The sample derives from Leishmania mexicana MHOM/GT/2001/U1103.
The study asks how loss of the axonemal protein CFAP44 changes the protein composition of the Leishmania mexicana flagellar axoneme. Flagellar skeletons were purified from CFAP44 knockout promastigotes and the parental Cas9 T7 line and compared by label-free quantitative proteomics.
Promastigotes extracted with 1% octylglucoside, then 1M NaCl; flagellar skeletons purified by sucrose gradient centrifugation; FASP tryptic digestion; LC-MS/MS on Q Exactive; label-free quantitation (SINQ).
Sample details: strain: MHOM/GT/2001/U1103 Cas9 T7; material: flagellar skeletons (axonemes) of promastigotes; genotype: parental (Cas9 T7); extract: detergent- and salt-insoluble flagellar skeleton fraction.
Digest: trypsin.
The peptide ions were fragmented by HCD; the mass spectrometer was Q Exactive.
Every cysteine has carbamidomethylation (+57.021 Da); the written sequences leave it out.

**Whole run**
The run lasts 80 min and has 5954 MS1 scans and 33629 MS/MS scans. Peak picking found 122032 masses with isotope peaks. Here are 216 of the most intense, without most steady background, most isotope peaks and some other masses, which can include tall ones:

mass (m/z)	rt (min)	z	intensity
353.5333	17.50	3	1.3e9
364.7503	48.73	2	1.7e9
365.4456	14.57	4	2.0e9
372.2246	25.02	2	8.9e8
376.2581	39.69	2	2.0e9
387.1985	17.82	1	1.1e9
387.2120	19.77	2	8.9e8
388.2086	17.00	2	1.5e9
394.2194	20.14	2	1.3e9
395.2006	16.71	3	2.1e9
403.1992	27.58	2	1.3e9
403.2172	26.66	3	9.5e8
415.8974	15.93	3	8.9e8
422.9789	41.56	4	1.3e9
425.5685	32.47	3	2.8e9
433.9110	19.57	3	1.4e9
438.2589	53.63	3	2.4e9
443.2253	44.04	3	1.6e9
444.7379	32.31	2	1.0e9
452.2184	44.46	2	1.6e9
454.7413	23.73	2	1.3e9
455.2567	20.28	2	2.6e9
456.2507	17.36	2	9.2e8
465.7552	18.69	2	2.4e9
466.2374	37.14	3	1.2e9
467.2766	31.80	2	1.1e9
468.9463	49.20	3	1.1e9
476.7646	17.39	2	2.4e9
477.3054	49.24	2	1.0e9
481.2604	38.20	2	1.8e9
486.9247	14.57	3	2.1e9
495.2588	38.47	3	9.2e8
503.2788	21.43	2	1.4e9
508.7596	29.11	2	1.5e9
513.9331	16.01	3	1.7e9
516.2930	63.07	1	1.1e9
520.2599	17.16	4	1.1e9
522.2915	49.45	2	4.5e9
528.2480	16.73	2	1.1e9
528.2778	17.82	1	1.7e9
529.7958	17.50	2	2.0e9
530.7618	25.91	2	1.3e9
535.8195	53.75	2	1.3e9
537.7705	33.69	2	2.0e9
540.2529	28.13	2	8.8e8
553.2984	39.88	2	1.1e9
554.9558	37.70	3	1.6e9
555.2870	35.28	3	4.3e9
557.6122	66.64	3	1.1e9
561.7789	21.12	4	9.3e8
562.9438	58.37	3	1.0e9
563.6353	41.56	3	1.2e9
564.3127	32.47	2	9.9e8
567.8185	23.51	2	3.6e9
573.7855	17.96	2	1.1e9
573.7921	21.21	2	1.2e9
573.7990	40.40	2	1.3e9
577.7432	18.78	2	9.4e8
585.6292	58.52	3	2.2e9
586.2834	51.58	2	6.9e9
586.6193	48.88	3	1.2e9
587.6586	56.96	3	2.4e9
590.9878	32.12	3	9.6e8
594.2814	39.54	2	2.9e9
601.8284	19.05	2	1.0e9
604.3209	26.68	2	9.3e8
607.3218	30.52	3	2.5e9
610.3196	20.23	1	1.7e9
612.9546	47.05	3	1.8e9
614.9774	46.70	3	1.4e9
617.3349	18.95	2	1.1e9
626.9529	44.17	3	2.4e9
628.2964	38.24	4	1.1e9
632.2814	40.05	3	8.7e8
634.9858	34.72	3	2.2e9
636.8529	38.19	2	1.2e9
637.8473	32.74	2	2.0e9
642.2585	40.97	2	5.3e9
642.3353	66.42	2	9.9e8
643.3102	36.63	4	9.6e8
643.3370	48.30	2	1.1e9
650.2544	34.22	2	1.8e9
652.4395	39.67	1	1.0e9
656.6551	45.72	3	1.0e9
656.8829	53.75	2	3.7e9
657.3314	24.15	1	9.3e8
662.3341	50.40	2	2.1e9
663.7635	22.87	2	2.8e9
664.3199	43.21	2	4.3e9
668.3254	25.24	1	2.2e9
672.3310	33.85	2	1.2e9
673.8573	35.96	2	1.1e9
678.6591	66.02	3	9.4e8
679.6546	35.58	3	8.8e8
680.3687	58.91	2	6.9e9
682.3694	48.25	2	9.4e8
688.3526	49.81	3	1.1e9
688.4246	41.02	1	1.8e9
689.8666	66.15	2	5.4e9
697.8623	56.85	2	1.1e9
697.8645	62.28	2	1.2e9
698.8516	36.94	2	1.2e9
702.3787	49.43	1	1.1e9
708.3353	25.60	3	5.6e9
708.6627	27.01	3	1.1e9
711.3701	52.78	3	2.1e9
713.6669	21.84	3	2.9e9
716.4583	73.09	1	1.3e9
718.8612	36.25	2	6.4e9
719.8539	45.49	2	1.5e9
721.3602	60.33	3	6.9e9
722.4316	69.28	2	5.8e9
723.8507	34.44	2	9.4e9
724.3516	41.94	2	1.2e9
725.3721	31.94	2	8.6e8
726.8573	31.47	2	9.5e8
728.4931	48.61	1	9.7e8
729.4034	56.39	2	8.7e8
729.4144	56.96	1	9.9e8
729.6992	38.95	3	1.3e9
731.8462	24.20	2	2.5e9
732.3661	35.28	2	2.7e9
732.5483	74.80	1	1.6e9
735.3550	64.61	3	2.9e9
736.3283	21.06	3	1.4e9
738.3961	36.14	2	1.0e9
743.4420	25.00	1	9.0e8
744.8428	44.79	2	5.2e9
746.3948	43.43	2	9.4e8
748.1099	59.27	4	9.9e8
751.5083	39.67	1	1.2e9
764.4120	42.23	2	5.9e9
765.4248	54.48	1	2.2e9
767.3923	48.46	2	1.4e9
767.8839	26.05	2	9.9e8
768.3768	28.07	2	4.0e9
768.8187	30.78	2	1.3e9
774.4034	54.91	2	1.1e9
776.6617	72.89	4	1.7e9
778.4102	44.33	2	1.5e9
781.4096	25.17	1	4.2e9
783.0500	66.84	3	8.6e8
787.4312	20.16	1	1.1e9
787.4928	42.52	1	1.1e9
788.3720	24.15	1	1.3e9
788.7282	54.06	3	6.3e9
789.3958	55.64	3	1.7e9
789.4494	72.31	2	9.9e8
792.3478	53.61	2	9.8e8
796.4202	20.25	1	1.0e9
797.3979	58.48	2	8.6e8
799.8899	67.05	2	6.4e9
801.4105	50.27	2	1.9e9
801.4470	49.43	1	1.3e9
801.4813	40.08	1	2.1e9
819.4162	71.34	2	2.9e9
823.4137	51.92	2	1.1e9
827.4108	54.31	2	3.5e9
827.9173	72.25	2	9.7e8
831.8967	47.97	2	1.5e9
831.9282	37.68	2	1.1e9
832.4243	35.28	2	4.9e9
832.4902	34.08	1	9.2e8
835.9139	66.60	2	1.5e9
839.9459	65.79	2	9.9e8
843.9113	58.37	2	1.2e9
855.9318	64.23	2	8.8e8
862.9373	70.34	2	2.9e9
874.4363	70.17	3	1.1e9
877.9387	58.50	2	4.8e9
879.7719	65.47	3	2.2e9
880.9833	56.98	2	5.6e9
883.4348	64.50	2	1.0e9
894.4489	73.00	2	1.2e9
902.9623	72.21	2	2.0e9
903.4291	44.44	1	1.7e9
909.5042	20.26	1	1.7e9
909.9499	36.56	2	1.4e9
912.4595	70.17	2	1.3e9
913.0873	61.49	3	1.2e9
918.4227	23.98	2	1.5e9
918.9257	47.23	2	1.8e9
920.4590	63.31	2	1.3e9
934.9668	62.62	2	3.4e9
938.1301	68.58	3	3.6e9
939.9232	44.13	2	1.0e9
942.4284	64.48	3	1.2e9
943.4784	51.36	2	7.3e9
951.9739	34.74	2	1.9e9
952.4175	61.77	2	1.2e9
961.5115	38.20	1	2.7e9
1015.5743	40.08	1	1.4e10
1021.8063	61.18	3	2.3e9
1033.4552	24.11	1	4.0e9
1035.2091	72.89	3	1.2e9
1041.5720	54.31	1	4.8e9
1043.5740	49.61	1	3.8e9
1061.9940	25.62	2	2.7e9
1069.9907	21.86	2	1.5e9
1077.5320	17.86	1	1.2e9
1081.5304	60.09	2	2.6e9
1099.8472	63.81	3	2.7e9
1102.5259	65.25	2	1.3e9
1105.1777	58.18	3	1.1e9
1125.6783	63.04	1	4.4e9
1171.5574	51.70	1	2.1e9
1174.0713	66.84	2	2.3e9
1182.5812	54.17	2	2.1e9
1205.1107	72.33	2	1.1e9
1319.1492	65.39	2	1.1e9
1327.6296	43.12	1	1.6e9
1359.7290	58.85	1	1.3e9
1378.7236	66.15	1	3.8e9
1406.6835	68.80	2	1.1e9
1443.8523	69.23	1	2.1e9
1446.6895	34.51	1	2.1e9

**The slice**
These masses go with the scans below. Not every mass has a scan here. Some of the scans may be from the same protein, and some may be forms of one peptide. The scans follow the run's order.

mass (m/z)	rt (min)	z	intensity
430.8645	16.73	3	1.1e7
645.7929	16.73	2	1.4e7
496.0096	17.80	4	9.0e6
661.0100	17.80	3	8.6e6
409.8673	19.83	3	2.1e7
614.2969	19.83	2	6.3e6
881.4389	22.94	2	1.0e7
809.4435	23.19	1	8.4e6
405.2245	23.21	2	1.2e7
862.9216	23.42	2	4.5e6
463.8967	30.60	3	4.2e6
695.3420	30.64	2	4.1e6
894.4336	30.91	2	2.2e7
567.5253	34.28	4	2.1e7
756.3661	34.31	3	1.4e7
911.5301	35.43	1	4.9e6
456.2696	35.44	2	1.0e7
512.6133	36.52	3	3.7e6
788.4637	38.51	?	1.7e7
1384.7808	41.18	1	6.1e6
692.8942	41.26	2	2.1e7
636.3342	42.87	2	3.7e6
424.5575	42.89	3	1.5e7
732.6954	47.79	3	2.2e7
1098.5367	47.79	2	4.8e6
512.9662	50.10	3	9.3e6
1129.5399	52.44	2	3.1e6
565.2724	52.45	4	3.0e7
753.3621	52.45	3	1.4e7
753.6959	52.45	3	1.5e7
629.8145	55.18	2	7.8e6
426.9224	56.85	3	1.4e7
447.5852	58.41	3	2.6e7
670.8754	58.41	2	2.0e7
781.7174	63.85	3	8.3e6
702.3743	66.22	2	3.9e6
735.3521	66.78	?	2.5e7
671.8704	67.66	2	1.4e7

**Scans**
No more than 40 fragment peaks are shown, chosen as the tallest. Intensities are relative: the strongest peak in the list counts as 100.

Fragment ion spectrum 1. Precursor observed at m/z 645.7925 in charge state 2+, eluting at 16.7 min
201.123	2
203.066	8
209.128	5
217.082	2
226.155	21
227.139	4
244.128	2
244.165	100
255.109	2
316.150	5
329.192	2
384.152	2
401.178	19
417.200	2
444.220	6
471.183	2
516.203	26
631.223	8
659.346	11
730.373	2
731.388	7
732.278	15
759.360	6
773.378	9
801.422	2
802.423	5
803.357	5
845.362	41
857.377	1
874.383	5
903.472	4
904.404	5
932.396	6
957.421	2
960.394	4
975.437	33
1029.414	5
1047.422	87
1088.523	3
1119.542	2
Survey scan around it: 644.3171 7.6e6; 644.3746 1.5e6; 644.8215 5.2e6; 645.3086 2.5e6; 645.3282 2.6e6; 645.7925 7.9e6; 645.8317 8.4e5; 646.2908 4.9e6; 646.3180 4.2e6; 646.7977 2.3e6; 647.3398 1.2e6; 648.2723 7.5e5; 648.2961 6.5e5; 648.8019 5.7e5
Identified fragments: {"244.17": "y2 +PK", "759.36": "y6", "874.38": "y7 +D", "975.44": "y8 +T", "1088.52": "y9 +L", "203.07": "b2 +SD", "316.15": "b3 +L", "417.20": "b4 +T", "803.36": "b7 +DDR", "932.40": "b8 +E", "1047.42": "b9 +D", "226.16": "y2-H2O", "227.14": "y2-NH3", "957.42": "y8-H2O", "1029.41": "b9-H2O", "904.40": "a8", "217.08": "internal TD", "401.18": "internal DRE", "516.20": "internal DDRE"}
Putative peptide: SDLTDDREDPK [high]
Protein: Eukaryotic translation initiation factor 5,putative (LMXM_33_0350, E9B4K3)

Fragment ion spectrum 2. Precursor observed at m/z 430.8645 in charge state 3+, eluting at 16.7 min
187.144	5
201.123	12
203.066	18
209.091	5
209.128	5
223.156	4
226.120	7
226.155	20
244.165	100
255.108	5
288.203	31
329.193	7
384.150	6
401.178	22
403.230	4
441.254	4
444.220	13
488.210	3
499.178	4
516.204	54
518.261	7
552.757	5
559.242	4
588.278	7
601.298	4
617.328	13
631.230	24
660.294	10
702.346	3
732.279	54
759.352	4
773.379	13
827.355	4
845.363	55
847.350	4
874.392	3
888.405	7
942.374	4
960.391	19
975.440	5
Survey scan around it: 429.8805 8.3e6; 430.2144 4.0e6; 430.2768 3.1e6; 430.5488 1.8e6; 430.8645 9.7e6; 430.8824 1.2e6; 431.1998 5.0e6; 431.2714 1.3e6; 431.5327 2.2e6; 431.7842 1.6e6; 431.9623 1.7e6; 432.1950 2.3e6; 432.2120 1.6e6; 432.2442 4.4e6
The same neutral mass as scan 1, in a different charge state and at about the same time. Recurring here: scan 1's b2, y2, y6, y7 and y8.
Identified fragments: {"244.17": "y2 +PK", "759.35": "y6", "874.39": "y7 +D", "975.44": "y8 +T", "203.07": "b2 +SD", "226.16": "y2-H2O", "401.18": "internal DRE", "488.21": "internal TDDR", "516.20": "internal DDRE"}
Putative peptide: SDLTDDREDPK [high]
Protein: Eukaryotic translation initiation factor 5,putative (LMXM_33_0350, E9B4K3)

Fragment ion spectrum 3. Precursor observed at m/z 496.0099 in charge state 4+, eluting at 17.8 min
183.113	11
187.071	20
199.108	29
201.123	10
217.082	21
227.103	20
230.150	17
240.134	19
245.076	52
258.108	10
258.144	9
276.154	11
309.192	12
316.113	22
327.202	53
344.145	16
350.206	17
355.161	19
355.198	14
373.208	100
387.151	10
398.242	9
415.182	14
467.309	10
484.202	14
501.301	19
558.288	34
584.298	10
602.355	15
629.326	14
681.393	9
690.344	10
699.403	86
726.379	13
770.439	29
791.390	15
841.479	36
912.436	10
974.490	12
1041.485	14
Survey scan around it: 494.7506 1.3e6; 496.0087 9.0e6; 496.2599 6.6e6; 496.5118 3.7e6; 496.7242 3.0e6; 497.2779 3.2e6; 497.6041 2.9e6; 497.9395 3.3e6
Identified fragments: {"276.15": "y2 +EK", "373.21": "y3 +P", "501.30": "y4 +K", "602.36": "y5 +T", "699.40": "y6 +P", "350.21": "y6++", "770.44": "y7 +A", "841.48": "y8 +A", "558.29": "b5", "726.38": "b7 +PA", "912.44": "b9 +AD", "1041.49": "b10 +E", "690.34": "b14++", "258.14": "y2-H2O", "681.39": "y6-H2O", "584.30": "y11-NH3++", "355.20": "b3-NH3", "187.07": "internal DA", "199.11": "internal PT", "217.08": "internal DE-CO", "227.10": "internal PE", "230.15": "internal TK", "240.13": "internal APA", "245.08": "internal DE", "258.11": "internal AAD", "309.19": "internal PTK-H2O", "316.11": "internal ADE", "327.20": "internal PTK", "344.15": "internal DEV", "355.16": "internal DAPA", "387.15": "internal AADE", "398.24": "internal APTK", "415.18": "internal ADEV", "484.20": "internal PAADE"}
Putative peptide: KKDDAPAADEVAAPTKPEK [high]
Protein: Eukaryotic translation initiation factor 5,putative (LMXM_33_0350, E9B4K3)

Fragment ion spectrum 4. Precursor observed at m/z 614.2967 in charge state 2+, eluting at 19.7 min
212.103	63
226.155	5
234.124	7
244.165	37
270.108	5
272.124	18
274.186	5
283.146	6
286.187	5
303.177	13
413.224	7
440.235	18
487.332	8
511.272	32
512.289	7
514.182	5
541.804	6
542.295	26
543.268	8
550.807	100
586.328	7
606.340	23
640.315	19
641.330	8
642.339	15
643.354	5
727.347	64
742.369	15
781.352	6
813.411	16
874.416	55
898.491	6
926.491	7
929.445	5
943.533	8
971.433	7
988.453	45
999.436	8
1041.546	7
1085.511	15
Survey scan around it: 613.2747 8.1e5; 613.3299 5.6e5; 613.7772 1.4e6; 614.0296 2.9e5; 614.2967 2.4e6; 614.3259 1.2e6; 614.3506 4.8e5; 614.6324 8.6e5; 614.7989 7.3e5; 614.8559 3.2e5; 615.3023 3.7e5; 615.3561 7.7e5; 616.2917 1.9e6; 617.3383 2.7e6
Identified fragments: {"303.18": "y3 +GAR", "440.24": "y4 +H", "511.27": "y5 +A", "640.32": "y6 +E", "727.35": "y7 +S", "874.42": "y8 +F", "988.45": "y9 +N", "1085.51": "y10 +P", "971.43": "y9-NH3"}
Putative peptide: AAPNFSEAHGAR [high]
Protein: Uncharacterized protein (LMXM_36_1380, E9ASQ7)

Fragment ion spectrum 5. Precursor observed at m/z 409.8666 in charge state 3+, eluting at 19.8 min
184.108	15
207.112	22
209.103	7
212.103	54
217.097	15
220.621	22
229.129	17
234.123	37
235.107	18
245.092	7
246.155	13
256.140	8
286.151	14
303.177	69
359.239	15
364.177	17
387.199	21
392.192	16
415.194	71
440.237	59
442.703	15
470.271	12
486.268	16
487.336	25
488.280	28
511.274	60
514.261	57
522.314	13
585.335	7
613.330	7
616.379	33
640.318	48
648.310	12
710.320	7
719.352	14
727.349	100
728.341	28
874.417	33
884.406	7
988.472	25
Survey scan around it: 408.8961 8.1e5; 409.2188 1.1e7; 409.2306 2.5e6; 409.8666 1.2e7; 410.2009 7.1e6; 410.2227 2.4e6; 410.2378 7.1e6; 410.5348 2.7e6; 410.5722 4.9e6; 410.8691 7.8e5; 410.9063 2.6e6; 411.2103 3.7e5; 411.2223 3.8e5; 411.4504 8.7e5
Same neutral mass as scan 4, in a different charge state and at about the same time. The peaks in common include scan 4's y3, y4, y5, y6, y7 and y8.
Identified fragments: {"246.16": "y2 +AR", "303.18": "y3 +G", "440.24": "y4 +H", "220.62": "y4++", "511.27": "y5 +A", "256.14": "y5++", "640.32": "y6 +E", "727.35": "y7 +S", "364.18": "y7++", "874.42": "y8 +F", "229.13": "y2-NH3", "286.15": "y3-NH3", "710.32": "y7-NH3", "184.11": "internal PN-CO", "207.11": "internal FS-CO", "209.10": "internal AH", "212.10": "internal PN", "217.10": "internal FS-H2O", "235.11": "internal FS"}
Putative peptide: AAPNFSEAHGAR [high]
Protein: Uncharacterized protein (LMXM_36_1380, E9ASQ7)

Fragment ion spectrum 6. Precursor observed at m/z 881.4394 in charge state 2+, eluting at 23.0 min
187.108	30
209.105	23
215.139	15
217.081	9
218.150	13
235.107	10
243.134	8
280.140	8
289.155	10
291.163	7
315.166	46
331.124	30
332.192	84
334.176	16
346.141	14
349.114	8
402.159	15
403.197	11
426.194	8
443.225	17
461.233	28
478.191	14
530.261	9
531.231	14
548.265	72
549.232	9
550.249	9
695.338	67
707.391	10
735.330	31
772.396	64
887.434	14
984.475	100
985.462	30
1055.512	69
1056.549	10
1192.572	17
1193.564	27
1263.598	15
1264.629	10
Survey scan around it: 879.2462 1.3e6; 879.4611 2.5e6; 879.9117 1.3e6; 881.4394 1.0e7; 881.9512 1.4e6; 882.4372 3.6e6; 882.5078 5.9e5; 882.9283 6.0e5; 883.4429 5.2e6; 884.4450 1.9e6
Identified fragments: {"772.40": "y8", "984.48": "y10 +PD", "1055.51": "y11 +A", "1192.57": "y12 +H", "1263.60": "y13 +A", "707.39": "b8", "530.26": "b12-H2O++", "280.14": "internal AHA", "315.17": "internal SAGV"}
Putative peptide: LASAGVAHAPDSPAASSPR [fairly high]
Protein: Uncharacterized protein (LMXM_07_1150, E9ALD4)

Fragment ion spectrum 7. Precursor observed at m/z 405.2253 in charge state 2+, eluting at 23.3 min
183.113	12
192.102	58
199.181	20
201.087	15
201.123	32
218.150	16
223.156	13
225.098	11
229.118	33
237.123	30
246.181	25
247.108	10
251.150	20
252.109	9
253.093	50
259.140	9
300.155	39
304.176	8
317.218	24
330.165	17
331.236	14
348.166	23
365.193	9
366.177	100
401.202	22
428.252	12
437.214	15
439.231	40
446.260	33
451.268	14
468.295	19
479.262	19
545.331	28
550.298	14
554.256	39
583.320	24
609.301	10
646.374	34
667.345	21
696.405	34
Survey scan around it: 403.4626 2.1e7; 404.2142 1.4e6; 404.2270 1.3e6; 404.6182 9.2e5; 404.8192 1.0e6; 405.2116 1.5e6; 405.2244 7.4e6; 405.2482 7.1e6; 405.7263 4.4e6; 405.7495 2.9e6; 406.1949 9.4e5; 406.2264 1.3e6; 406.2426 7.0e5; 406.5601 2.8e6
Identified fragments: {"246.18": "y2 +VK", "317.22": "y3 +A", "446.26": "y4 +E", "545.33": "y5 +V", "646.37": "y6 +T", "428.25": "y4-H2O", "247.11": "b2-H2O", "237.12": "a2", "300.16": "internal VEA", "330.17": "internal TVE", "401.20": "internal TVEA"}
Putative peptide: YTVEAVK [high]
Protein: Glyceraldehyde-3-phosphate dehydrogenase (LMXM_29_2980, E9B170)

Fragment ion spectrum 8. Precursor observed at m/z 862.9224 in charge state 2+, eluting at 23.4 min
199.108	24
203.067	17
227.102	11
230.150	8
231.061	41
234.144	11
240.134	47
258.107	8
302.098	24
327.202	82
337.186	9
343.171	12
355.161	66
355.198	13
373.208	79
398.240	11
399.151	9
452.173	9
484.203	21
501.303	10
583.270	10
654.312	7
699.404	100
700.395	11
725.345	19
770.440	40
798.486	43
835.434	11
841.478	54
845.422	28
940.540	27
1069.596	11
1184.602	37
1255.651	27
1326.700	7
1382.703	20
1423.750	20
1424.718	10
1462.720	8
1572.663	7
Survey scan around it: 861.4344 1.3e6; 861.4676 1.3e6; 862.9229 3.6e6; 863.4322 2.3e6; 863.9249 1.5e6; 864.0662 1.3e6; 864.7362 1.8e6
Compared with scan 3, the neutral mass is about 256.18 Da lighter. The peaks in common include scan 3's y3, y4, y6, y7 and y8.
Identified fragments: {"373.21": "y3 +PEK", "501.30": "y4 +K", "699.40": "y6 +PT", "770.44": "y7 +A", "841.48": "y8 +A", "940.54": "y9 +V", "1069.60": "y10 +E", "1255.65": "y12 +AD", "1326.70": "y13 +A", "1423.75": "y14 +P", "231.06": "b2 +DD", "302.10": "b3 +A", "399.15": "b4 +P", "725.35": "b15++", "355.20": "y3-H2O", "452.17": "b5-H2O", "203.07": "a2", "199.11": "internal PT", "227.10": "internal PE", "230.15": "internal TK", "240.13": "internal APA", "258.11": "internal AAD", "327.20": "internal PTK", "355.16": "internal DAPA", "398.24": "internal APTK", "484.20": "internal PAADE", "583.27": "internal PAADEV"}
Putative peptide: DDAPAADEVAAPTKPEK [high]
Protein: Eukaryotic translation initiation factor 5,putative (LMXM_33_0350, E9B4K3)

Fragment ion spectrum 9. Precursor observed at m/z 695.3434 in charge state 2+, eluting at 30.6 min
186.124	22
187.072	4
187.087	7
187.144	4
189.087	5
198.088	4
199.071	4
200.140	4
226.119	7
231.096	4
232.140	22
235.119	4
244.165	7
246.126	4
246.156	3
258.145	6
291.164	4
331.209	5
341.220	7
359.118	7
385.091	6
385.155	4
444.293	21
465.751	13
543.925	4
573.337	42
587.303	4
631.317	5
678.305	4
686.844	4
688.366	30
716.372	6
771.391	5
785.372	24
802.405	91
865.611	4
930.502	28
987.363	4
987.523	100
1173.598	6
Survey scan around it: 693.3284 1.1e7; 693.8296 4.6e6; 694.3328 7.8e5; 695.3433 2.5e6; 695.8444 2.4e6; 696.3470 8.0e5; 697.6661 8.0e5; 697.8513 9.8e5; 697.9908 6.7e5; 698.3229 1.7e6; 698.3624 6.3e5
Identified fragments: {"232.14": "y2 +GR", "331.21": "y3 +V", "444.29": "y4 +L", "573.34": "y5 +E", "688.37": "y6 +D", "802.41": "y7 +N", "930.50": "y8 +K", "465.75": "y8++", "987.52": "y9 +G", "1173.60": "y10 +W", "587.30": "y10++", "785.37": "y7-NH3", "199.07": "b2-H2O", "385.16": "b3-H2O", "189.09": "a2", "186.12": "internal GK", "359.12": "internal NDE"}
Putative peptide: ESWGKNDELVGR [high]
Protein: Eukaryotic translation initiation factor 5,putative (LMXM_33_0350, E9B4K3)

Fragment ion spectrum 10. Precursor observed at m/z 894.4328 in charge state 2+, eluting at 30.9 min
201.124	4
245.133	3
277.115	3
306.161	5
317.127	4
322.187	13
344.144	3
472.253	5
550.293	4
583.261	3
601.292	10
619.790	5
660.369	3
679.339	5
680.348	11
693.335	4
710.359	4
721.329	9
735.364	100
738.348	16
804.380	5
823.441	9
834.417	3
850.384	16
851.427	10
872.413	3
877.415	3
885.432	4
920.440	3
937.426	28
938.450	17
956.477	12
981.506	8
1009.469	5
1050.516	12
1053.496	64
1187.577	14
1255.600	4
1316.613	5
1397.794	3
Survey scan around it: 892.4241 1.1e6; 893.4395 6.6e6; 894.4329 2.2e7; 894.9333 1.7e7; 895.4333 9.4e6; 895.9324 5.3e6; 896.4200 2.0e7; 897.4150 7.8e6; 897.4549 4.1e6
Identified fragments: none made
Putative peptide: unknown

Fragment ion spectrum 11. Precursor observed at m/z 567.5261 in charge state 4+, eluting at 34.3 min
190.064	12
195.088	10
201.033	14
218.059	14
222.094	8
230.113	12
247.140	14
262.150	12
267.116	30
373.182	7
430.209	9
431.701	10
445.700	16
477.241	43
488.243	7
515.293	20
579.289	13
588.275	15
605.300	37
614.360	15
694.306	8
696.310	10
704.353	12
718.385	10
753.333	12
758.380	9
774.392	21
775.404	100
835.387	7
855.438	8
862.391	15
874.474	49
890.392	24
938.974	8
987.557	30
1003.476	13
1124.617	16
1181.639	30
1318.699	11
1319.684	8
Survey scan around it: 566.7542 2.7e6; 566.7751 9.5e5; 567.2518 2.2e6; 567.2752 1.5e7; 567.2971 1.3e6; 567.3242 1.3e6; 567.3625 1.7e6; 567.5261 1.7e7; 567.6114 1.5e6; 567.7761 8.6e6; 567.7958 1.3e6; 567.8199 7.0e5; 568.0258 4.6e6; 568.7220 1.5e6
Identified fragments: {"262.15": "y2 +SR", "477.24": "y4 +SQ", "605.30": "y5 +Q", "718.39": "y6 +L", "775.40": "y7 +G", "874.47": "y8 +V", "987.56": "y9 +L", "1124.62": "y10 +H", "1181.64": "y11 +G", "1318.70": "y12 +H", "938.97": "y17++", "230.11": "b3 +TAG", "373.18": "y3-NH3", "588.28": "y5-NH3", "758.38": "y7-NH3", "190.06": "internal GC-CO", "195.09": "internal HG", "218.06": "internal GC", "430.21": "internal PAFN", "696.31": "internal PAFNEH"}
Putative peptide: TAGCPAFNEHGHLVGLQSQSR selected as M+1 [high]
Protein: Uncharacterized protein (LMXM_36_1380, E9ASQ7)

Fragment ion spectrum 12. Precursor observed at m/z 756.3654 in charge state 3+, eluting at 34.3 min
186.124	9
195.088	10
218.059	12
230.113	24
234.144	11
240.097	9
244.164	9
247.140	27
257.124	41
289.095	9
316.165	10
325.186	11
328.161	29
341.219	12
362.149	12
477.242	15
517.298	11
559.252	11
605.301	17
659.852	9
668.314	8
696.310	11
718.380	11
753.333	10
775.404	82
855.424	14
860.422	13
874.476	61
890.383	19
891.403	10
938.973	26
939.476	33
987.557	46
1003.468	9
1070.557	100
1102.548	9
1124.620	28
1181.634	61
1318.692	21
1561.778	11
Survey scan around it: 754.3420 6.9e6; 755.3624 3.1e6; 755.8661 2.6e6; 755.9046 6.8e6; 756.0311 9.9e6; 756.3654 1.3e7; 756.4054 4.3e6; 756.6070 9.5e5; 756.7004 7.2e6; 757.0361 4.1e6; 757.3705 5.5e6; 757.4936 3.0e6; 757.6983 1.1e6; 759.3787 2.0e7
Identified fragments: {"477.24": "y4", "605.30": "y5 +Q", "718.38": "y6 +L", "775.40": "y7 +G", "874.48": "y8 +V", "987.56": "y9 +L", "1124.62": "y10 +H", "1181.63": "y11 +G", "1318.69": "y12 +H", "659.85": "y12++", "1561.78": "y14 +NE", "938.97": "y17++ +PAF", "230.11": "b3 +TAG", "195.09": "internal HG", "218.06": "internal GC", "289.10": "internal AGC", "316.17": "internal PAF", "559.25": "internal PAFNE", "696.31": "internal PAFNEH", "939.48": "y17++ 13C"}
Putative peptide: TAGCPAFNEHGHLVGLQSQSR selected as M+1 [fairly high]
Protein: Uncharacterized protein (LMXM_36_1380, E9ASQ7)

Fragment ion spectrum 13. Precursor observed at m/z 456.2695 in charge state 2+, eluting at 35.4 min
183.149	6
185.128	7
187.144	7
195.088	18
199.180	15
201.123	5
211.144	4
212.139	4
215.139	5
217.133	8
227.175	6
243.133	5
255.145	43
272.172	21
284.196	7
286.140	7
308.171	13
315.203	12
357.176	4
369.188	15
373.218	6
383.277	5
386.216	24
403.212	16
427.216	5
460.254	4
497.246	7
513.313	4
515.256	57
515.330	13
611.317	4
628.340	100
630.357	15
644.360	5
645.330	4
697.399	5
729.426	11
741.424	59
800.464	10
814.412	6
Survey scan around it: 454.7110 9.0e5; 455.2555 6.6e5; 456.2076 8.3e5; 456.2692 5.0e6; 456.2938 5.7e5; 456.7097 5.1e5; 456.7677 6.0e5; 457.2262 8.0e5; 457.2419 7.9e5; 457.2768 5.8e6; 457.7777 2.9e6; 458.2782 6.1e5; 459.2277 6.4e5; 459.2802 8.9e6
Identified fragments: {"272.17": "y2 +PR", "386.22": "y3 +N", "515.26": "y4 +E", "628.34": "y5 +L", "741.42": "y6 +I", "284.20": "b3 +GII", "255.15": "y2-NH3", "369.19": "y3-NH3", "497.25": "y4-H2O", "611.32": "y5-NH3", "199.18": "internal II-CO", "215.14": "internal LE-CO", "227.18": "internal II", "243.13": "internal LE", "357.18": "internal LEN"}
Putative peptide: GIILENPR [fairly high]
Protein: Uncharacterized protein (LMXM_36_1380, E9ASQ7)

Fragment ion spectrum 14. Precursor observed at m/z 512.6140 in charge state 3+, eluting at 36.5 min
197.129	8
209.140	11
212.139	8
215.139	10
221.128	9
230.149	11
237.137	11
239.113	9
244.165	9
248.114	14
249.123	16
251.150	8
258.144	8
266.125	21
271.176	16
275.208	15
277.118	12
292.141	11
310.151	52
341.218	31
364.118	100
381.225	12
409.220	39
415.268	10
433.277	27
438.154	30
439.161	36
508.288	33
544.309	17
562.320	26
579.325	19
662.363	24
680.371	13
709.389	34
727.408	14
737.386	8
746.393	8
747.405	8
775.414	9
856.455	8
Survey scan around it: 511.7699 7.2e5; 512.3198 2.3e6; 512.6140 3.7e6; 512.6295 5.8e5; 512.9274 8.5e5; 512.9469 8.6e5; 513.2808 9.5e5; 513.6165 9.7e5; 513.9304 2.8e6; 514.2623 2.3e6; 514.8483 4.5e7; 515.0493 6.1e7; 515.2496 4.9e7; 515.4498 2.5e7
Identified fragments: {"275.21": "y2 +KK", "433.28": "y4 +GT", "562.32": "y5 +E", "709.39": "y6 +F", "856.46": "y7 +F", "310.15": "b3 +ATH", "409.22": "b4 +V", "508.29": "b5 +V", "579.33": "b6 +A", "680.37": "b7 +T", "415.27": "y4-H2O", "544.31": "y5-H2O", "292.14": "b3-H2O", "662.36": "b7-H2O", "381.23": "a4", "212.14": "internal TK-H2O", "221.13": "internal TF-CO", "230.15": "internal TK", "239.11": "internal TH", "249.12": "internal TF", "277.12": "internal FE"}
Putative peptide: ATHVVATFFEGTKK [high]
Protein: Uncharacterized protein (LMXM_36_1380, E9ASQ7)

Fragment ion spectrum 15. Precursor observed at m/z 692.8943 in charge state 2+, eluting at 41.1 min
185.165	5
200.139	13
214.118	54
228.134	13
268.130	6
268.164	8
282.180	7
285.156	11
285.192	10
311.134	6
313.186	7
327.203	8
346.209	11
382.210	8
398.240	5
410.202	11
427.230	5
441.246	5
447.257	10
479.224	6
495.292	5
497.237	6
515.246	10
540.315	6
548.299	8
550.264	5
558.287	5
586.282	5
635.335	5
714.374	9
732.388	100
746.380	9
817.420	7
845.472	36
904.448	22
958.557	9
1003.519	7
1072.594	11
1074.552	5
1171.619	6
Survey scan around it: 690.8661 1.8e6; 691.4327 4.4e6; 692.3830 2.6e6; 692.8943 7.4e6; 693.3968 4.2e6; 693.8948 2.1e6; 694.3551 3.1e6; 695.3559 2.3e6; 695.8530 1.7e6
Identified fragments: {"346.21": "y4", "447.26": "y5 +T", "548.30": "y6 +T", "635.34": "y7 +S", "732.39": "y8 +P", "845.47": "y9 +I", "958.56": "y10 +I", "1072.59": "y11 +N", "214.12": "b3 +AAA", "313.19": "b4 +V", "427.23": "b5 +N", "540.32": "b6 +I", "200.14": "y2-H2O", "714.37": "y8-H2O", "410.20": "b5-NH3", "285.19": "a4", "228.13": "internal NI", "285.16": "internal AVN", "327.20": "internal VNI", "398.24": "internal AVNI", "515.25": "internal PSTTGA"}
Putative peptide: AAAVNIIPSTTGAAK [high]
Protein: Glyceraldehyde-3-phosphate dehydrogenase (LMXM_29_2980, E9B170)

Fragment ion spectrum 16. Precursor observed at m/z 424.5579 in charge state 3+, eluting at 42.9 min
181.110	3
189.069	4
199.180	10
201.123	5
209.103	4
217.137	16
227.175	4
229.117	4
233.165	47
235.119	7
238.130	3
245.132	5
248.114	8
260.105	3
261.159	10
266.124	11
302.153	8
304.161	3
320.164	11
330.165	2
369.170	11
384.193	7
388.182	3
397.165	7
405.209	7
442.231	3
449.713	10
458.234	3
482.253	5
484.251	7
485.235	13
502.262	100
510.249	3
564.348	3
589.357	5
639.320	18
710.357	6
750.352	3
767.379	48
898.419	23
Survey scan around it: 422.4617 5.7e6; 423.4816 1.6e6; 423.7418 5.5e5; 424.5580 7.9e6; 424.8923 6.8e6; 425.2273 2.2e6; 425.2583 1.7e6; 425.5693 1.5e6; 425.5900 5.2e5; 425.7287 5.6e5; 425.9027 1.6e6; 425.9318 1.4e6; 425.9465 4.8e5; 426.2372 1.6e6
Identified fragments: {"304.16": "y2 +ER", "405.21": "y3 +T", "502.26": "y4 +P", "639.32": "y5 +H", "320.16": "y5++", "710.36": "y6 +A", "767.38": "y7 +G", "384.19": "y7++", "898.42": "y8 +M", "449.71": "y8++", "261.16": "b2 +FL", "388.18": "y3-NH3", "484.25": "y4-H2O", "485.24": "y4-NH3", "750.35": "y7-NH3", "233.17": "a2", "181.11": "internal AH-CO", "189.07": "internal MG", "199.18": "internal LL-CO", "209.10": "internal AH", "217.14": "internal LM-CO", "227.18": "internal LL", "235.12": "internal HP", "245.13": "internal LM", "260.11": "internal MGA", "266.12": "internal GAH", "302.15": "internal LMG", "397.17": "internal MGAH"}
Putative peptide: FLLMGAHPTER [high]
Protein: Eukaryotic translation initiation factor 5,putative (LMXM_33_0350, E9B4K3)

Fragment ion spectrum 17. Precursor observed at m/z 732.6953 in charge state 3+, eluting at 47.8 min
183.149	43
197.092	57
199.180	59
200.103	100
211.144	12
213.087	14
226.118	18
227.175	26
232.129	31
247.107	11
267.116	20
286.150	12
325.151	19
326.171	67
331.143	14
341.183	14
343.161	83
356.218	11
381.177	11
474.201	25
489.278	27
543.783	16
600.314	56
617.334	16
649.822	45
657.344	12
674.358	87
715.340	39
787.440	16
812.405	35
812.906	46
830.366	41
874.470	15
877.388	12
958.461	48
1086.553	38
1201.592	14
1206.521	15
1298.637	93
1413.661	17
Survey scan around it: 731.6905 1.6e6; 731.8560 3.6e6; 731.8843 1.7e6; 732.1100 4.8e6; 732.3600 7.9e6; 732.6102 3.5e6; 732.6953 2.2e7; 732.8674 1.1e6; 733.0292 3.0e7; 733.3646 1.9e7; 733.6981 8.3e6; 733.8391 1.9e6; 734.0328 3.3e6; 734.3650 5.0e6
Identified fragments: {"600.31": "y4", "715.34": "y5 +D", "830.37": "y6 +D", "958.46": "y7 +K", "1086.55": "y8 +K", "543.78": "y8++", "1201.59": "y9 +D", "1298.64": "y10 +P", "649.82": "y10++", "1413.66": "y11 +D", "812.41": "y13++ +PI", "343.16": "b3 +[Acetyl]-TAQ", "474.20": "b4 +M", "197.09": "b2-H2O", "325.15": "b3-H2O", "183.15": "internal PI-CO", "200.10": "internal AQ", "211.14": "internal PI", "213.09": "internal DP", "326.17": "internal PID", "331.14": "internal AQM", "341.18": "internal PDK", "812.91": "y13++ 13C"}
Putative peptide: [Acetyl]-TAQMVPIDPDKKDDVYYR [high]
Protein: Eukaryotic translation initiation factor 5,putative (LMXM_33_0350, E9B4K3)
Further peaks fit a co-eluting peptide: LIEYDPQGKHDYVVDDYSLGQSVQR (4+), giving b2 227.18, b3 356.22, y4 489.28, y5 617.33, y6 674.36, y7 787.44, y8 874.47

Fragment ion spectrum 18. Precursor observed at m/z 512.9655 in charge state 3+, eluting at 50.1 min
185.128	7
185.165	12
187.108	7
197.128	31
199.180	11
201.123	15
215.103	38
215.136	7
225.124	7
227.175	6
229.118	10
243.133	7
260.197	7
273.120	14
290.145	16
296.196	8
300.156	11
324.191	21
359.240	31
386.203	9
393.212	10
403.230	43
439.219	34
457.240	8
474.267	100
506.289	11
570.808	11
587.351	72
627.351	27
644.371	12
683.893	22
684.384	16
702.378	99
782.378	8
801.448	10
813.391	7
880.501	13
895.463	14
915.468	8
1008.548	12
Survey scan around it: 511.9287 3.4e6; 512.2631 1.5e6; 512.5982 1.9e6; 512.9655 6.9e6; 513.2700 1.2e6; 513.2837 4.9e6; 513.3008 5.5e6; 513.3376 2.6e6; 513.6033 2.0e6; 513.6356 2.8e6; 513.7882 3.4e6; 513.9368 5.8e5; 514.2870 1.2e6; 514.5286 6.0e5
Identified fragments: {"359.24": "y3 +ALR", "474.27": "y4 +D", "587.35": "y5 +I", "644.37": "y6 +G", "506.29": "y9++ +NPR", "570.81": "y10++ +E", "627.35": "y11++ +L", "683.89": "y12++ +I", "457.24": "y4-NH3", "880.50": "y8-NH3", "300.16": "internal IDA"}
Putative peptide: GIILENPRGIDALR [high]
Protein: Uncharacterized protein (LMXM_36_1380, E9ASQ7)

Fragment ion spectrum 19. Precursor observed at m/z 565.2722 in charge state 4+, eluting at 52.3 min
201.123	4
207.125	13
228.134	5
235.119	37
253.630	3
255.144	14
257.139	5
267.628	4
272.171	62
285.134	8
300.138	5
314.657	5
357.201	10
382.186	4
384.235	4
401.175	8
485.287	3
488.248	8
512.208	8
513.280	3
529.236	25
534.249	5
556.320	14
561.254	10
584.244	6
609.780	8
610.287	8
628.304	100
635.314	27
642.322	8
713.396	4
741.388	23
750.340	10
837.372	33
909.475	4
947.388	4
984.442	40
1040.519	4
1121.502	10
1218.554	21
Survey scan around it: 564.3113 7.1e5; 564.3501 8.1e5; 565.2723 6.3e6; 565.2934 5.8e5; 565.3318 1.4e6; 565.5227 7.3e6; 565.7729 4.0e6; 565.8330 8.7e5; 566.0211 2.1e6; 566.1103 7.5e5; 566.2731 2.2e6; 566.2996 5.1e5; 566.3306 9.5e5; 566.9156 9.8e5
Identified fragments: {"272.17": "y2 +PR", "488.25": "y4 +SE", "635.31": "y5 +F", "750.34": "y6 +D", "837.37": "y7 +S", "984.44": "y8 +F", "1121.50": "y9 +H", "561.25": "y9++", "1218.55": "y10 +P", "609.78": "y10++", "228.13": "b2 +VQ", "384.24": "b3 +R", "513.28": "b4 +E", "257.14": "b4++", "628.30": "b5 +D", "314.66": "b5++", "741.39": "b6 +L", "909.48": "b8 +PA", "1040.52": "b9 +M", "255.14": "y2-NH3", "713.40": "a6", "207.13": "internal PH-CO", "235.12": "internal PH", "285.13": "internal HF", "300.14": "internal PAM", "382.19": "internal PHF", "401.18": "internal RED", "529.24": "internal QRED", "534.25": "internal PAMPH", "584.24": "internal PHFSD", "610.29": "y10++ 13C"}
Putative peptide: VQREDLPAMPHFSDFSEPR [high]
Protein: Cytochrome c oxidase subunit VI (LMXM_21_1710, E9AVG7)

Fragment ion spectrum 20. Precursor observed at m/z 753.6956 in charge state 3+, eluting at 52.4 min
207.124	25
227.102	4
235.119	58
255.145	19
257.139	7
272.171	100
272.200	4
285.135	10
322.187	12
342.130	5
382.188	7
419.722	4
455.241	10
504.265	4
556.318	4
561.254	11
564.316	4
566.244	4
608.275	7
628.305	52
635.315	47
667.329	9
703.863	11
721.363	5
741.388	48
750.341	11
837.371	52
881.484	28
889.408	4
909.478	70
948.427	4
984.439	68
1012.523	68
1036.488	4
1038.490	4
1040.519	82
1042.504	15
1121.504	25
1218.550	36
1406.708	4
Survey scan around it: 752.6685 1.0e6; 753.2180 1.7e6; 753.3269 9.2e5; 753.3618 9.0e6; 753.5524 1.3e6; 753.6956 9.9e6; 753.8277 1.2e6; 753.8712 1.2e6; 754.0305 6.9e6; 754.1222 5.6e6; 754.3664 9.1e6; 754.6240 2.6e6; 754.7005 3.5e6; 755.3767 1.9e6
Identified fragments: {"272.17": "y2 +PR", "635.32": "y5 +FSE", "750.34": "y6 +D", "837.37": "y7 +S", "984.44": "y8 +F", "1121.50": "y9 +H", "561.25": "y9++", "1218.55": "y10 +P", "257.14": "b4++", "628.31": "b5 +D", "741.39": "b6 +L", "419.72": "b7++ +P", "909.48": "b8 +A", "455.24": "b8++", "1040.52": "b9 +M", "255.15": "y2-NH3", "881.48": "a8", "1012.52": "a9", "207.12": "internal PH-CO", "227.10": "internal EP", "235.12": "internal PH", "285.14": "internal HF", "382.19": "internal PHF"}
Putative peptide: VQREDLPAMPHFSDFSEPR selected as M+1 [high]
Protein: Cytochrome c oxidase subunit VI (LMXM_21_1710, E9AVG7)

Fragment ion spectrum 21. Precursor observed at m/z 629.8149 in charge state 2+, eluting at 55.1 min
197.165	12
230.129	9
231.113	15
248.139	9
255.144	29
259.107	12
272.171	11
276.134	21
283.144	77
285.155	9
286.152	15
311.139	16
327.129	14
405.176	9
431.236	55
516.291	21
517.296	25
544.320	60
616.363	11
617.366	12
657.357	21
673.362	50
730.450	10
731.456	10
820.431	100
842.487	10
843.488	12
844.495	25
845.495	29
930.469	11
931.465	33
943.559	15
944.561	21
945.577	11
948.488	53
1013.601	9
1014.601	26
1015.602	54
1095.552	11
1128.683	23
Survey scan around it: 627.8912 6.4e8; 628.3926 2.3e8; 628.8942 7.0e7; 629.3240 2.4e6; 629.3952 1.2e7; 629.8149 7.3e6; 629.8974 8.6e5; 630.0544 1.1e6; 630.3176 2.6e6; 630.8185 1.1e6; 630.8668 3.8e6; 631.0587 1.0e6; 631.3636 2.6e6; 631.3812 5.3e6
Identified fragments: {"431.24": "y4", "544.32": "y5 +L", "673.36": "y6 +E", "820.43": "y7 +F", "948.49": "y8 +Q", "1095.55": "y9 +F", "311.14": "b2 +YF", "286.15": "y2-NH3", "931.47": "y8-NH3", "283.14": "a2", "248.14": "internal FQ-CO", "276.13": "internal FQ", "405.18": "internal QFE"}
Putative peptide: YFQFELGAQR [high]
Protein: Eukaryotic translation initiation factor 5,putative (LMXM_33_0350, E9B4K3)

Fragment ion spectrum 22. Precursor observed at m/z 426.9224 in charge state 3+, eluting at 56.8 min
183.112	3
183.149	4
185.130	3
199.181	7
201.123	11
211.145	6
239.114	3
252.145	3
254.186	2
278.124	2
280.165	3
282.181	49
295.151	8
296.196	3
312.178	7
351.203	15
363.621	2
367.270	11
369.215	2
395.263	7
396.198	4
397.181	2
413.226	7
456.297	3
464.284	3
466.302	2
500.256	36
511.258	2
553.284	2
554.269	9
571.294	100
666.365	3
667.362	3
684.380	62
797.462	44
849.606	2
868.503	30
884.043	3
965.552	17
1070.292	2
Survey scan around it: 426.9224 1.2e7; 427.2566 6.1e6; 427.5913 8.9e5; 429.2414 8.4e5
Identified fragments: {"312.18": "y2 +HR", "413.23": "y3 +T", "500.26": "y4 +S", "571.29": "y5 +A", "684.38": "y6 +I", "797.46": "y7 +L", "868.50": "y8 +A", "965.55": "y9 +P", "201.12": "b2 +IS", "295.15": "y2-NH3", "396.20": "y3-NH3", "553.28": "y5-H2O", "554.27": "y5-NH3", "666.37": "y6-H2O", "183.11": "b2-H2O", "296.20": "b3-H2O", "464.28": "b5-H2O", "183.15": "internal LP-CO", "185.13": "internal AL", "211.15": "internal LP", "239.11": "internal TH", "282.18": "internal LPA", "369.22": "internal SLPA", "395.26": "internal LPAL", "397.18": "internal ASTH", "466.30": "internal PALIA"}
Putative peptide: ISLPALIASTHR [high]
Protein: Uncharacterized protein (LMXM_36_1380, E9ASQ7)

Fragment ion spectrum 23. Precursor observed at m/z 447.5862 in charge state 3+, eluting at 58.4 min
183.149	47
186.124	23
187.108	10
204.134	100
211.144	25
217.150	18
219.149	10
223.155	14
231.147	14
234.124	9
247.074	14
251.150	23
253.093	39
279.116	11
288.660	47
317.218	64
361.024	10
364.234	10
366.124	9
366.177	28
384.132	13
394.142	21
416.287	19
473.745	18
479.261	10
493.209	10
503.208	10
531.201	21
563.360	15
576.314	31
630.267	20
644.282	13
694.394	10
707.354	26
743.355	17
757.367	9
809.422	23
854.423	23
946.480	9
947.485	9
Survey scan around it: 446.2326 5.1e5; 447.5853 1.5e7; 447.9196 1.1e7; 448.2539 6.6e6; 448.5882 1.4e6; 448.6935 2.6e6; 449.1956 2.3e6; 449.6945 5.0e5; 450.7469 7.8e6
Identified fragments: {"204.13": "y2 +GK", "317.22": "y3 +L", "416.29": "y4 +V", "563.36": "y5 +F", "694.39": "y6 +M", "809.42": "y7 +D", "946.48": "y8 +H", "473.75": "y8++", "186.12": "y2-H2O", "187.11": "y2-NH3", "364.23": "internal ILH", "366.18": "internal LHD", "384.13": "internal HDM", "394.14": "internal DMF", "479.26": "internal ILHD", "493.21": "internal DMFV", "531.20": "internal HDMF", "576.31": "internal PILHD", "707.35": "internal PILHDM", "947.49": "y8 13C"}
Putative peptide: APILHDMFVLGK [high]
Protein: Cytochrome c oxidase subunit VI (LMXM_21_1710, E9AVG7)

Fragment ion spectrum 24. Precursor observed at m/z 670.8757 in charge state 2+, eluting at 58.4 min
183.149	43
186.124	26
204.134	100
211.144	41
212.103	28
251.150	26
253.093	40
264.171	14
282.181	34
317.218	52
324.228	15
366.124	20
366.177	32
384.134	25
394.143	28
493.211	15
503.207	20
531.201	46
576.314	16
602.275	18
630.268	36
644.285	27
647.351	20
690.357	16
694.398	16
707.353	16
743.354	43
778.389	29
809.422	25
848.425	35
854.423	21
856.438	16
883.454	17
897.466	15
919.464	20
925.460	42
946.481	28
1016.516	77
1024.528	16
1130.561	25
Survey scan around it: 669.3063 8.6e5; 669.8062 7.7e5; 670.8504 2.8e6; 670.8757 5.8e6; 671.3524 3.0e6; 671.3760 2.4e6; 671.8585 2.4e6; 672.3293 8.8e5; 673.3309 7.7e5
The same neutral mass as scan 23, at another charge and at about the same time. Recurring here: that scan's y2, y3, y6, y7 and y8.
Identified fragments: {"204.13": "y2 +GK", "317.22": "y3 +L", "694.40": "y6 +MFV", "809.42": "y7 +D", "946.48": "y8 +H", "282.18": "b3 +API", "647.35": "b6 +LHD", "778.39": "b7 +M", "925.46": "b8 +F", "1024.53": "b9 +V", "186.12": "y2-H2O", "264.17": "b3-H2O", "897.47": "a8", "324.23": "internal PIL", "366.18": "internal LHD", "384.13": "internal HDM", "394.14": "internal DMF", "493.21": "internal DMFV", "531.20": "internal HDMF", "576.31": "internal PILHD", "707.35": "internal PILHDM"}
Putative peptide: APILHDMFVLGK [high]
Protein: Cytochrome c oxidase subunit VI (LMXM_21_1710, E9AVG7)
Further peaks fit a co-eluting peptide: LPNPASAWLSER (2+), giving b2 211.14, y5 690.36, y7 848.43, y8 919.46, y9 1016.52, y10 1130.56

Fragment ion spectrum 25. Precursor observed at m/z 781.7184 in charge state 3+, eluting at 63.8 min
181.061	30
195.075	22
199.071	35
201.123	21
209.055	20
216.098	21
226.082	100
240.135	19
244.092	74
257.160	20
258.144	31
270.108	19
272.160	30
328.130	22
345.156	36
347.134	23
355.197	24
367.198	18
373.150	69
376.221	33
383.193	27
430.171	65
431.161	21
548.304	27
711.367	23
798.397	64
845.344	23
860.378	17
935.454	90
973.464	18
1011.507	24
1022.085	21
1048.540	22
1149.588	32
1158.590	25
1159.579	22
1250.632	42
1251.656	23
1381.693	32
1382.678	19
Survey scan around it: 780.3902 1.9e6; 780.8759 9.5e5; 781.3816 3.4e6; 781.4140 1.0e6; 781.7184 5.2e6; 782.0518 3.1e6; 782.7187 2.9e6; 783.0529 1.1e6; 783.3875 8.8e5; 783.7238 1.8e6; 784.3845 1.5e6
Identified fragments: {"376.22": "y3 +TQK", "548.30": "y5 +TA", "711.37": "y6 +Y", "798.40": "y7 +S", "935.45": "y8 +H", "1048.54": "y9 +I", "1149.59": "y10 +T", "1250.63": "y11 +T", "244.09": "b2 +EN", "257.16": "y2-H2O", "258.14": "y2-NH3", "226.08": "b2-H2O", "373.15": "b3-H2O", "430.17": "b4-H2O", "216.10": "a2", "272.16": "internal TGL"}
Putative peptide: ENFGIETGLMTTIHSYTATQK selected as M+1 [high]
Protein: Glyceraldehyde-3-phosphate dehydrogenase (LMXM_29_2980, E9B170)

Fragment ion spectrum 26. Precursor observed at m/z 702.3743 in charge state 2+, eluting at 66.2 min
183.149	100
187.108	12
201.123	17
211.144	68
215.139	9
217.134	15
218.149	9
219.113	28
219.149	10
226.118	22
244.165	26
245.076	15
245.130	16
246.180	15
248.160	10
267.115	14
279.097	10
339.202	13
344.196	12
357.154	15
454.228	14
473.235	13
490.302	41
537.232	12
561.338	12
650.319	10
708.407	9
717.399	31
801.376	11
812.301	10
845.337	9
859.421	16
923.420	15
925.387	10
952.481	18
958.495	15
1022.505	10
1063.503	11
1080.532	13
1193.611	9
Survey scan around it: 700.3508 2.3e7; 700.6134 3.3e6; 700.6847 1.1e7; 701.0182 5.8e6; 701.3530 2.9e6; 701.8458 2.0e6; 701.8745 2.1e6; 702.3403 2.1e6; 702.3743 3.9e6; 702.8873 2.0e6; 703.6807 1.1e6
Identified fragments: {"218.15": "y2 +AK", "537.23": "y5 +GM[Oxidation]D", "650.32": "y6 +L", "923.42": "y8 +SW", "1022.51": "y9 +V", "201.12": "y2-NH3", "473.24": "y5-CH4SO", "958.50": "y9-CH4SO"}
Putative peptide: VAPIVSWLGM[Oxidation]DAK selected as M+1 [medium]
Protein: Eukaryotic translation initiation factor 5,putative (LMXM_33_0350, E9B4K3), if the peptide is right

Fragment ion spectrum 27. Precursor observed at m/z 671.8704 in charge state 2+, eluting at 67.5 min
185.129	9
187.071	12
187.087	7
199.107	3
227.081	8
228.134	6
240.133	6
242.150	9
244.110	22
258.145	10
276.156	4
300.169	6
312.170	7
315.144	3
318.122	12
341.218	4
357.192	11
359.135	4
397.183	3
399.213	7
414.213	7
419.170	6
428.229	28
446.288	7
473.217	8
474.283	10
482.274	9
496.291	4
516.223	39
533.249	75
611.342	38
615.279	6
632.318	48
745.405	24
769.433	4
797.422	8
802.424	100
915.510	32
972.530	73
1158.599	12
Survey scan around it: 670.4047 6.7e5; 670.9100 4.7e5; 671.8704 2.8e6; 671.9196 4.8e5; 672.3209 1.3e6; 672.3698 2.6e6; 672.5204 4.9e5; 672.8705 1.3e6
Identified fragments: {"533.25": "y4", "632.32": "y5 +V", "745.41": "y6 +I", "802.42": "y7 +G", "915.51": "y8 +L", "972.53": "y9 +G", "1158.60": "y10 +W", "185.13": "b2 +AL", "428.23": "b4 +WG", "318.12": "y2-NH3", "419.17": "y3-NH3", "516.22": "y4-NH3", "199.11": "internal PT", "228.13": "internal GLG", "244.11": "internal WG", "300.17": "internal LW", "341.22": "internal GLGI", "357.19": "internal LWG", "414.21": "internal WGLG"}
Putative peptide: ALWGLGIVPTCR [high]
Protein: Uncharacterized protein (LMXM_36_1380, E9ASQ7)

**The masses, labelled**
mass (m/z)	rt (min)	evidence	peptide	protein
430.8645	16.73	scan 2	SDLTDDREDPK	Eukaryotic translation initiation factor 5,putative (E9B4K3)
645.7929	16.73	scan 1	SDLTDDREDPK	Eukaryotic translation initiation factor 5,putative (E9B4K3)
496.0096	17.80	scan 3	KKDDAPAADEVAAPTKPEK	Eukaryotic translation initiation factor 5,putative (E9B4K3)
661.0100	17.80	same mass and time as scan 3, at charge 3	KKDDAPAADEVAAPTKPEK	Eukaryotic translation initiation factor 5,putative (E9B4K3)
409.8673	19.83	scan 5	AAPNFSEAHGAR	Uncharacterized protein (E9ASQ7)
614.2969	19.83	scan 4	AAPNFSEAHGAR	Uncharacterized protein (E9ASQ7)
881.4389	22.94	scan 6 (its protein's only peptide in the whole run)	LASAGVAHAPDSPAASSPR	Uncharacterized protein (E9ALD4) (rests on one peptide)
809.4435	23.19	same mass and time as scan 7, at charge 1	YTVEAVK	Glyceraldehyde-3-phosphate dehydrogenase (E9B170)
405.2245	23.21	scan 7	YTVEAVK	Glyceraldehyde-3-phosphate dehydrogenase (E9B170)
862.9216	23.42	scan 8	DDAPAADEVAAPTKPEK	Eukaryotic translation initiation factor 5,putative (E9B4K3)
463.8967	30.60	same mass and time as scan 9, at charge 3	ESWGKNDELVGR	Eukaryotic translation initiation factor 5,putative (E9B4K3)
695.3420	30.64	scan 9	ESWGKNDELVGR	Eukaryotic translation initiation factor 5,putative (E9B4K3)
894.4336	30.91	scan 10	no label	-
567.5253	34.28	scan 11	TAGCPAFNEHGHLVGLQSQSR selected as M+1	Uncharacterized protein (E9ASQ7)
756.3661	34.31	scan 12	TAGCPAFNEHGHLVGLQSQSR selected as M+1	Uncharacterized protein (E9ASQ7)
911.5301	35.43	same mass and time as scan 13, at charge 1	GIILENPR	Uncharacterized protein (E9ASQ7)
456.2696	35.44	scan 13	GIILENPR	Uncharacterized protein (E9ASQ7)
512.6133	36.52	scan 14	ATHVVATFFEGTKK	Uncharacterized protein (E9ASQ7)
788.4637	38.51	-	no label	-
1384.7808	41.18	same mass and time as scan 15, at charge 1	AAAVNIIPSTTGAAK	Glyceraldehyde-3-phosphate dehydrogenase (E9B170)
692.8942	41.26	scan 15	AAAVNIIPSTTGAAK	Glyceraldehyde-3-phosphate dehydrogenase (E9B170)
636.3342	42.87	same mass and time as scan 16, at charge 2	FLLMGAHPTER	Eukaryotic translation initiation factor 5,putative (E9B4K3)
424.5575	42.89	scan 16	FLLMGAHPTER	Eukaryotic translation initiation factor 5,putative (E9B4K3)
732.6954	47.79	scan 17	[Acetyl]-TAQMVPIDPDKKDDVYYR	Eukaryotic translation initiation factor 5,putative (E9B4K3)
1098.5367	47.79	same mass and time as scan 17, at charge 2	[Acetyl]-TAQMVPIDPDKKDDVYYR	Eukaryotic translation initiation factor 5,putative (E9B4K3)
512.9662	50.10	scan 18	GIILENPRGIDALR	Uncharacterized protein (E9ASQ7)
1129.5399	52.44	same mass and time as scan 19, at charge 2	VQREDLPAMPHFSDFSEPR	Cytochrome c oxidase subunit VI (E9AVG7)
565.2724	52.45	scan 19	VQREDLPAMPHFSDFSEPR	Cytochrome c oxidase subunit VI (E9AVG7)
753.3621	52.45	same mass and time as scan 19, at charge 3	VQREDLPAMPHFSDFSEPR	Cytochrome c oxidase subunit VI (E9AVG7)
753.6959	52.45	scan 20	VQREDLPAMPHFSDFSEPR selected as M+1	Cytochrome c oxidase subunit VI (E9AVG7)
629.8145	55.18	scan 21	YFQFELGAQR	Eukaryotic translation initiation factor 5,putative (E9B4K3)
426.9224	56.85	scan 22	ISLPALIASTHR	Uncharacterized protein (E9ASQ7)
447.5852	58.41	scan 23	APILHDMFVLGK	Cytochrome c oxidase subunit VI (E9AVG7)
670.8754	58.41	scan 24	APILHDMFVLGK	Cytochrome c oxidase subunit VI (E9AVG7)
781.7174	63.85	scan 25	ENFGIETGLMTTIHSYTATQK selected as M+1	Glyceraldehyde-3-phosphate dehydrogenase (E9B170)
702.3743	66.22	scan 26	VAPIVSWLGM[Oxidation]DAK selected as M+1 (uncertain)	Eukaryotic translation initiation factor 5,putative (E9B4K3), if the peptide is right
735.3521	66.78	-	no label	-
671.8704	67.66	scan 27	ALWGLGIVPTCR	Uncharacterized protein (E9ASQ7)

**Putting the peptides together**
- Scans 1, 2, 3, 8, 9, 16, 17 and 21: 7 peptides of Eukaryotic translation initiation factor 5,putative (LMXM_33_0350, E9B4K3). These scans cover residues 2-19, 60-69, 78-88, 169-187, 196-206 and 215-226 of its 378 residues. Scan 26 may belong here too.
- Scans 4, 5, 11, 12, 13, 14, 18, 22 and 27: 7 peptides of Uncharacterized protein (LMXM_36_1380, E9ASQ7). These scans cover residues 124-137, 265-285, 452-463 and 585-622 of its 622 residues.
- Scans 7, 15 and 25: 3 peptides of Glyceraldehyde-3-phosphate dehydrogenase (LMXM_29_2980, E9B170). These scans cover residues 62-68, 182-202 and 217-231 of its 361 residues.
- Scans 19, 20, 23 and 24: 2 peptides of Cytochrome c oxidase subunit VI (LMXM_21_1710, E9AVG7). These scans cover residues 11-29 and 141-152 of its 157 residues.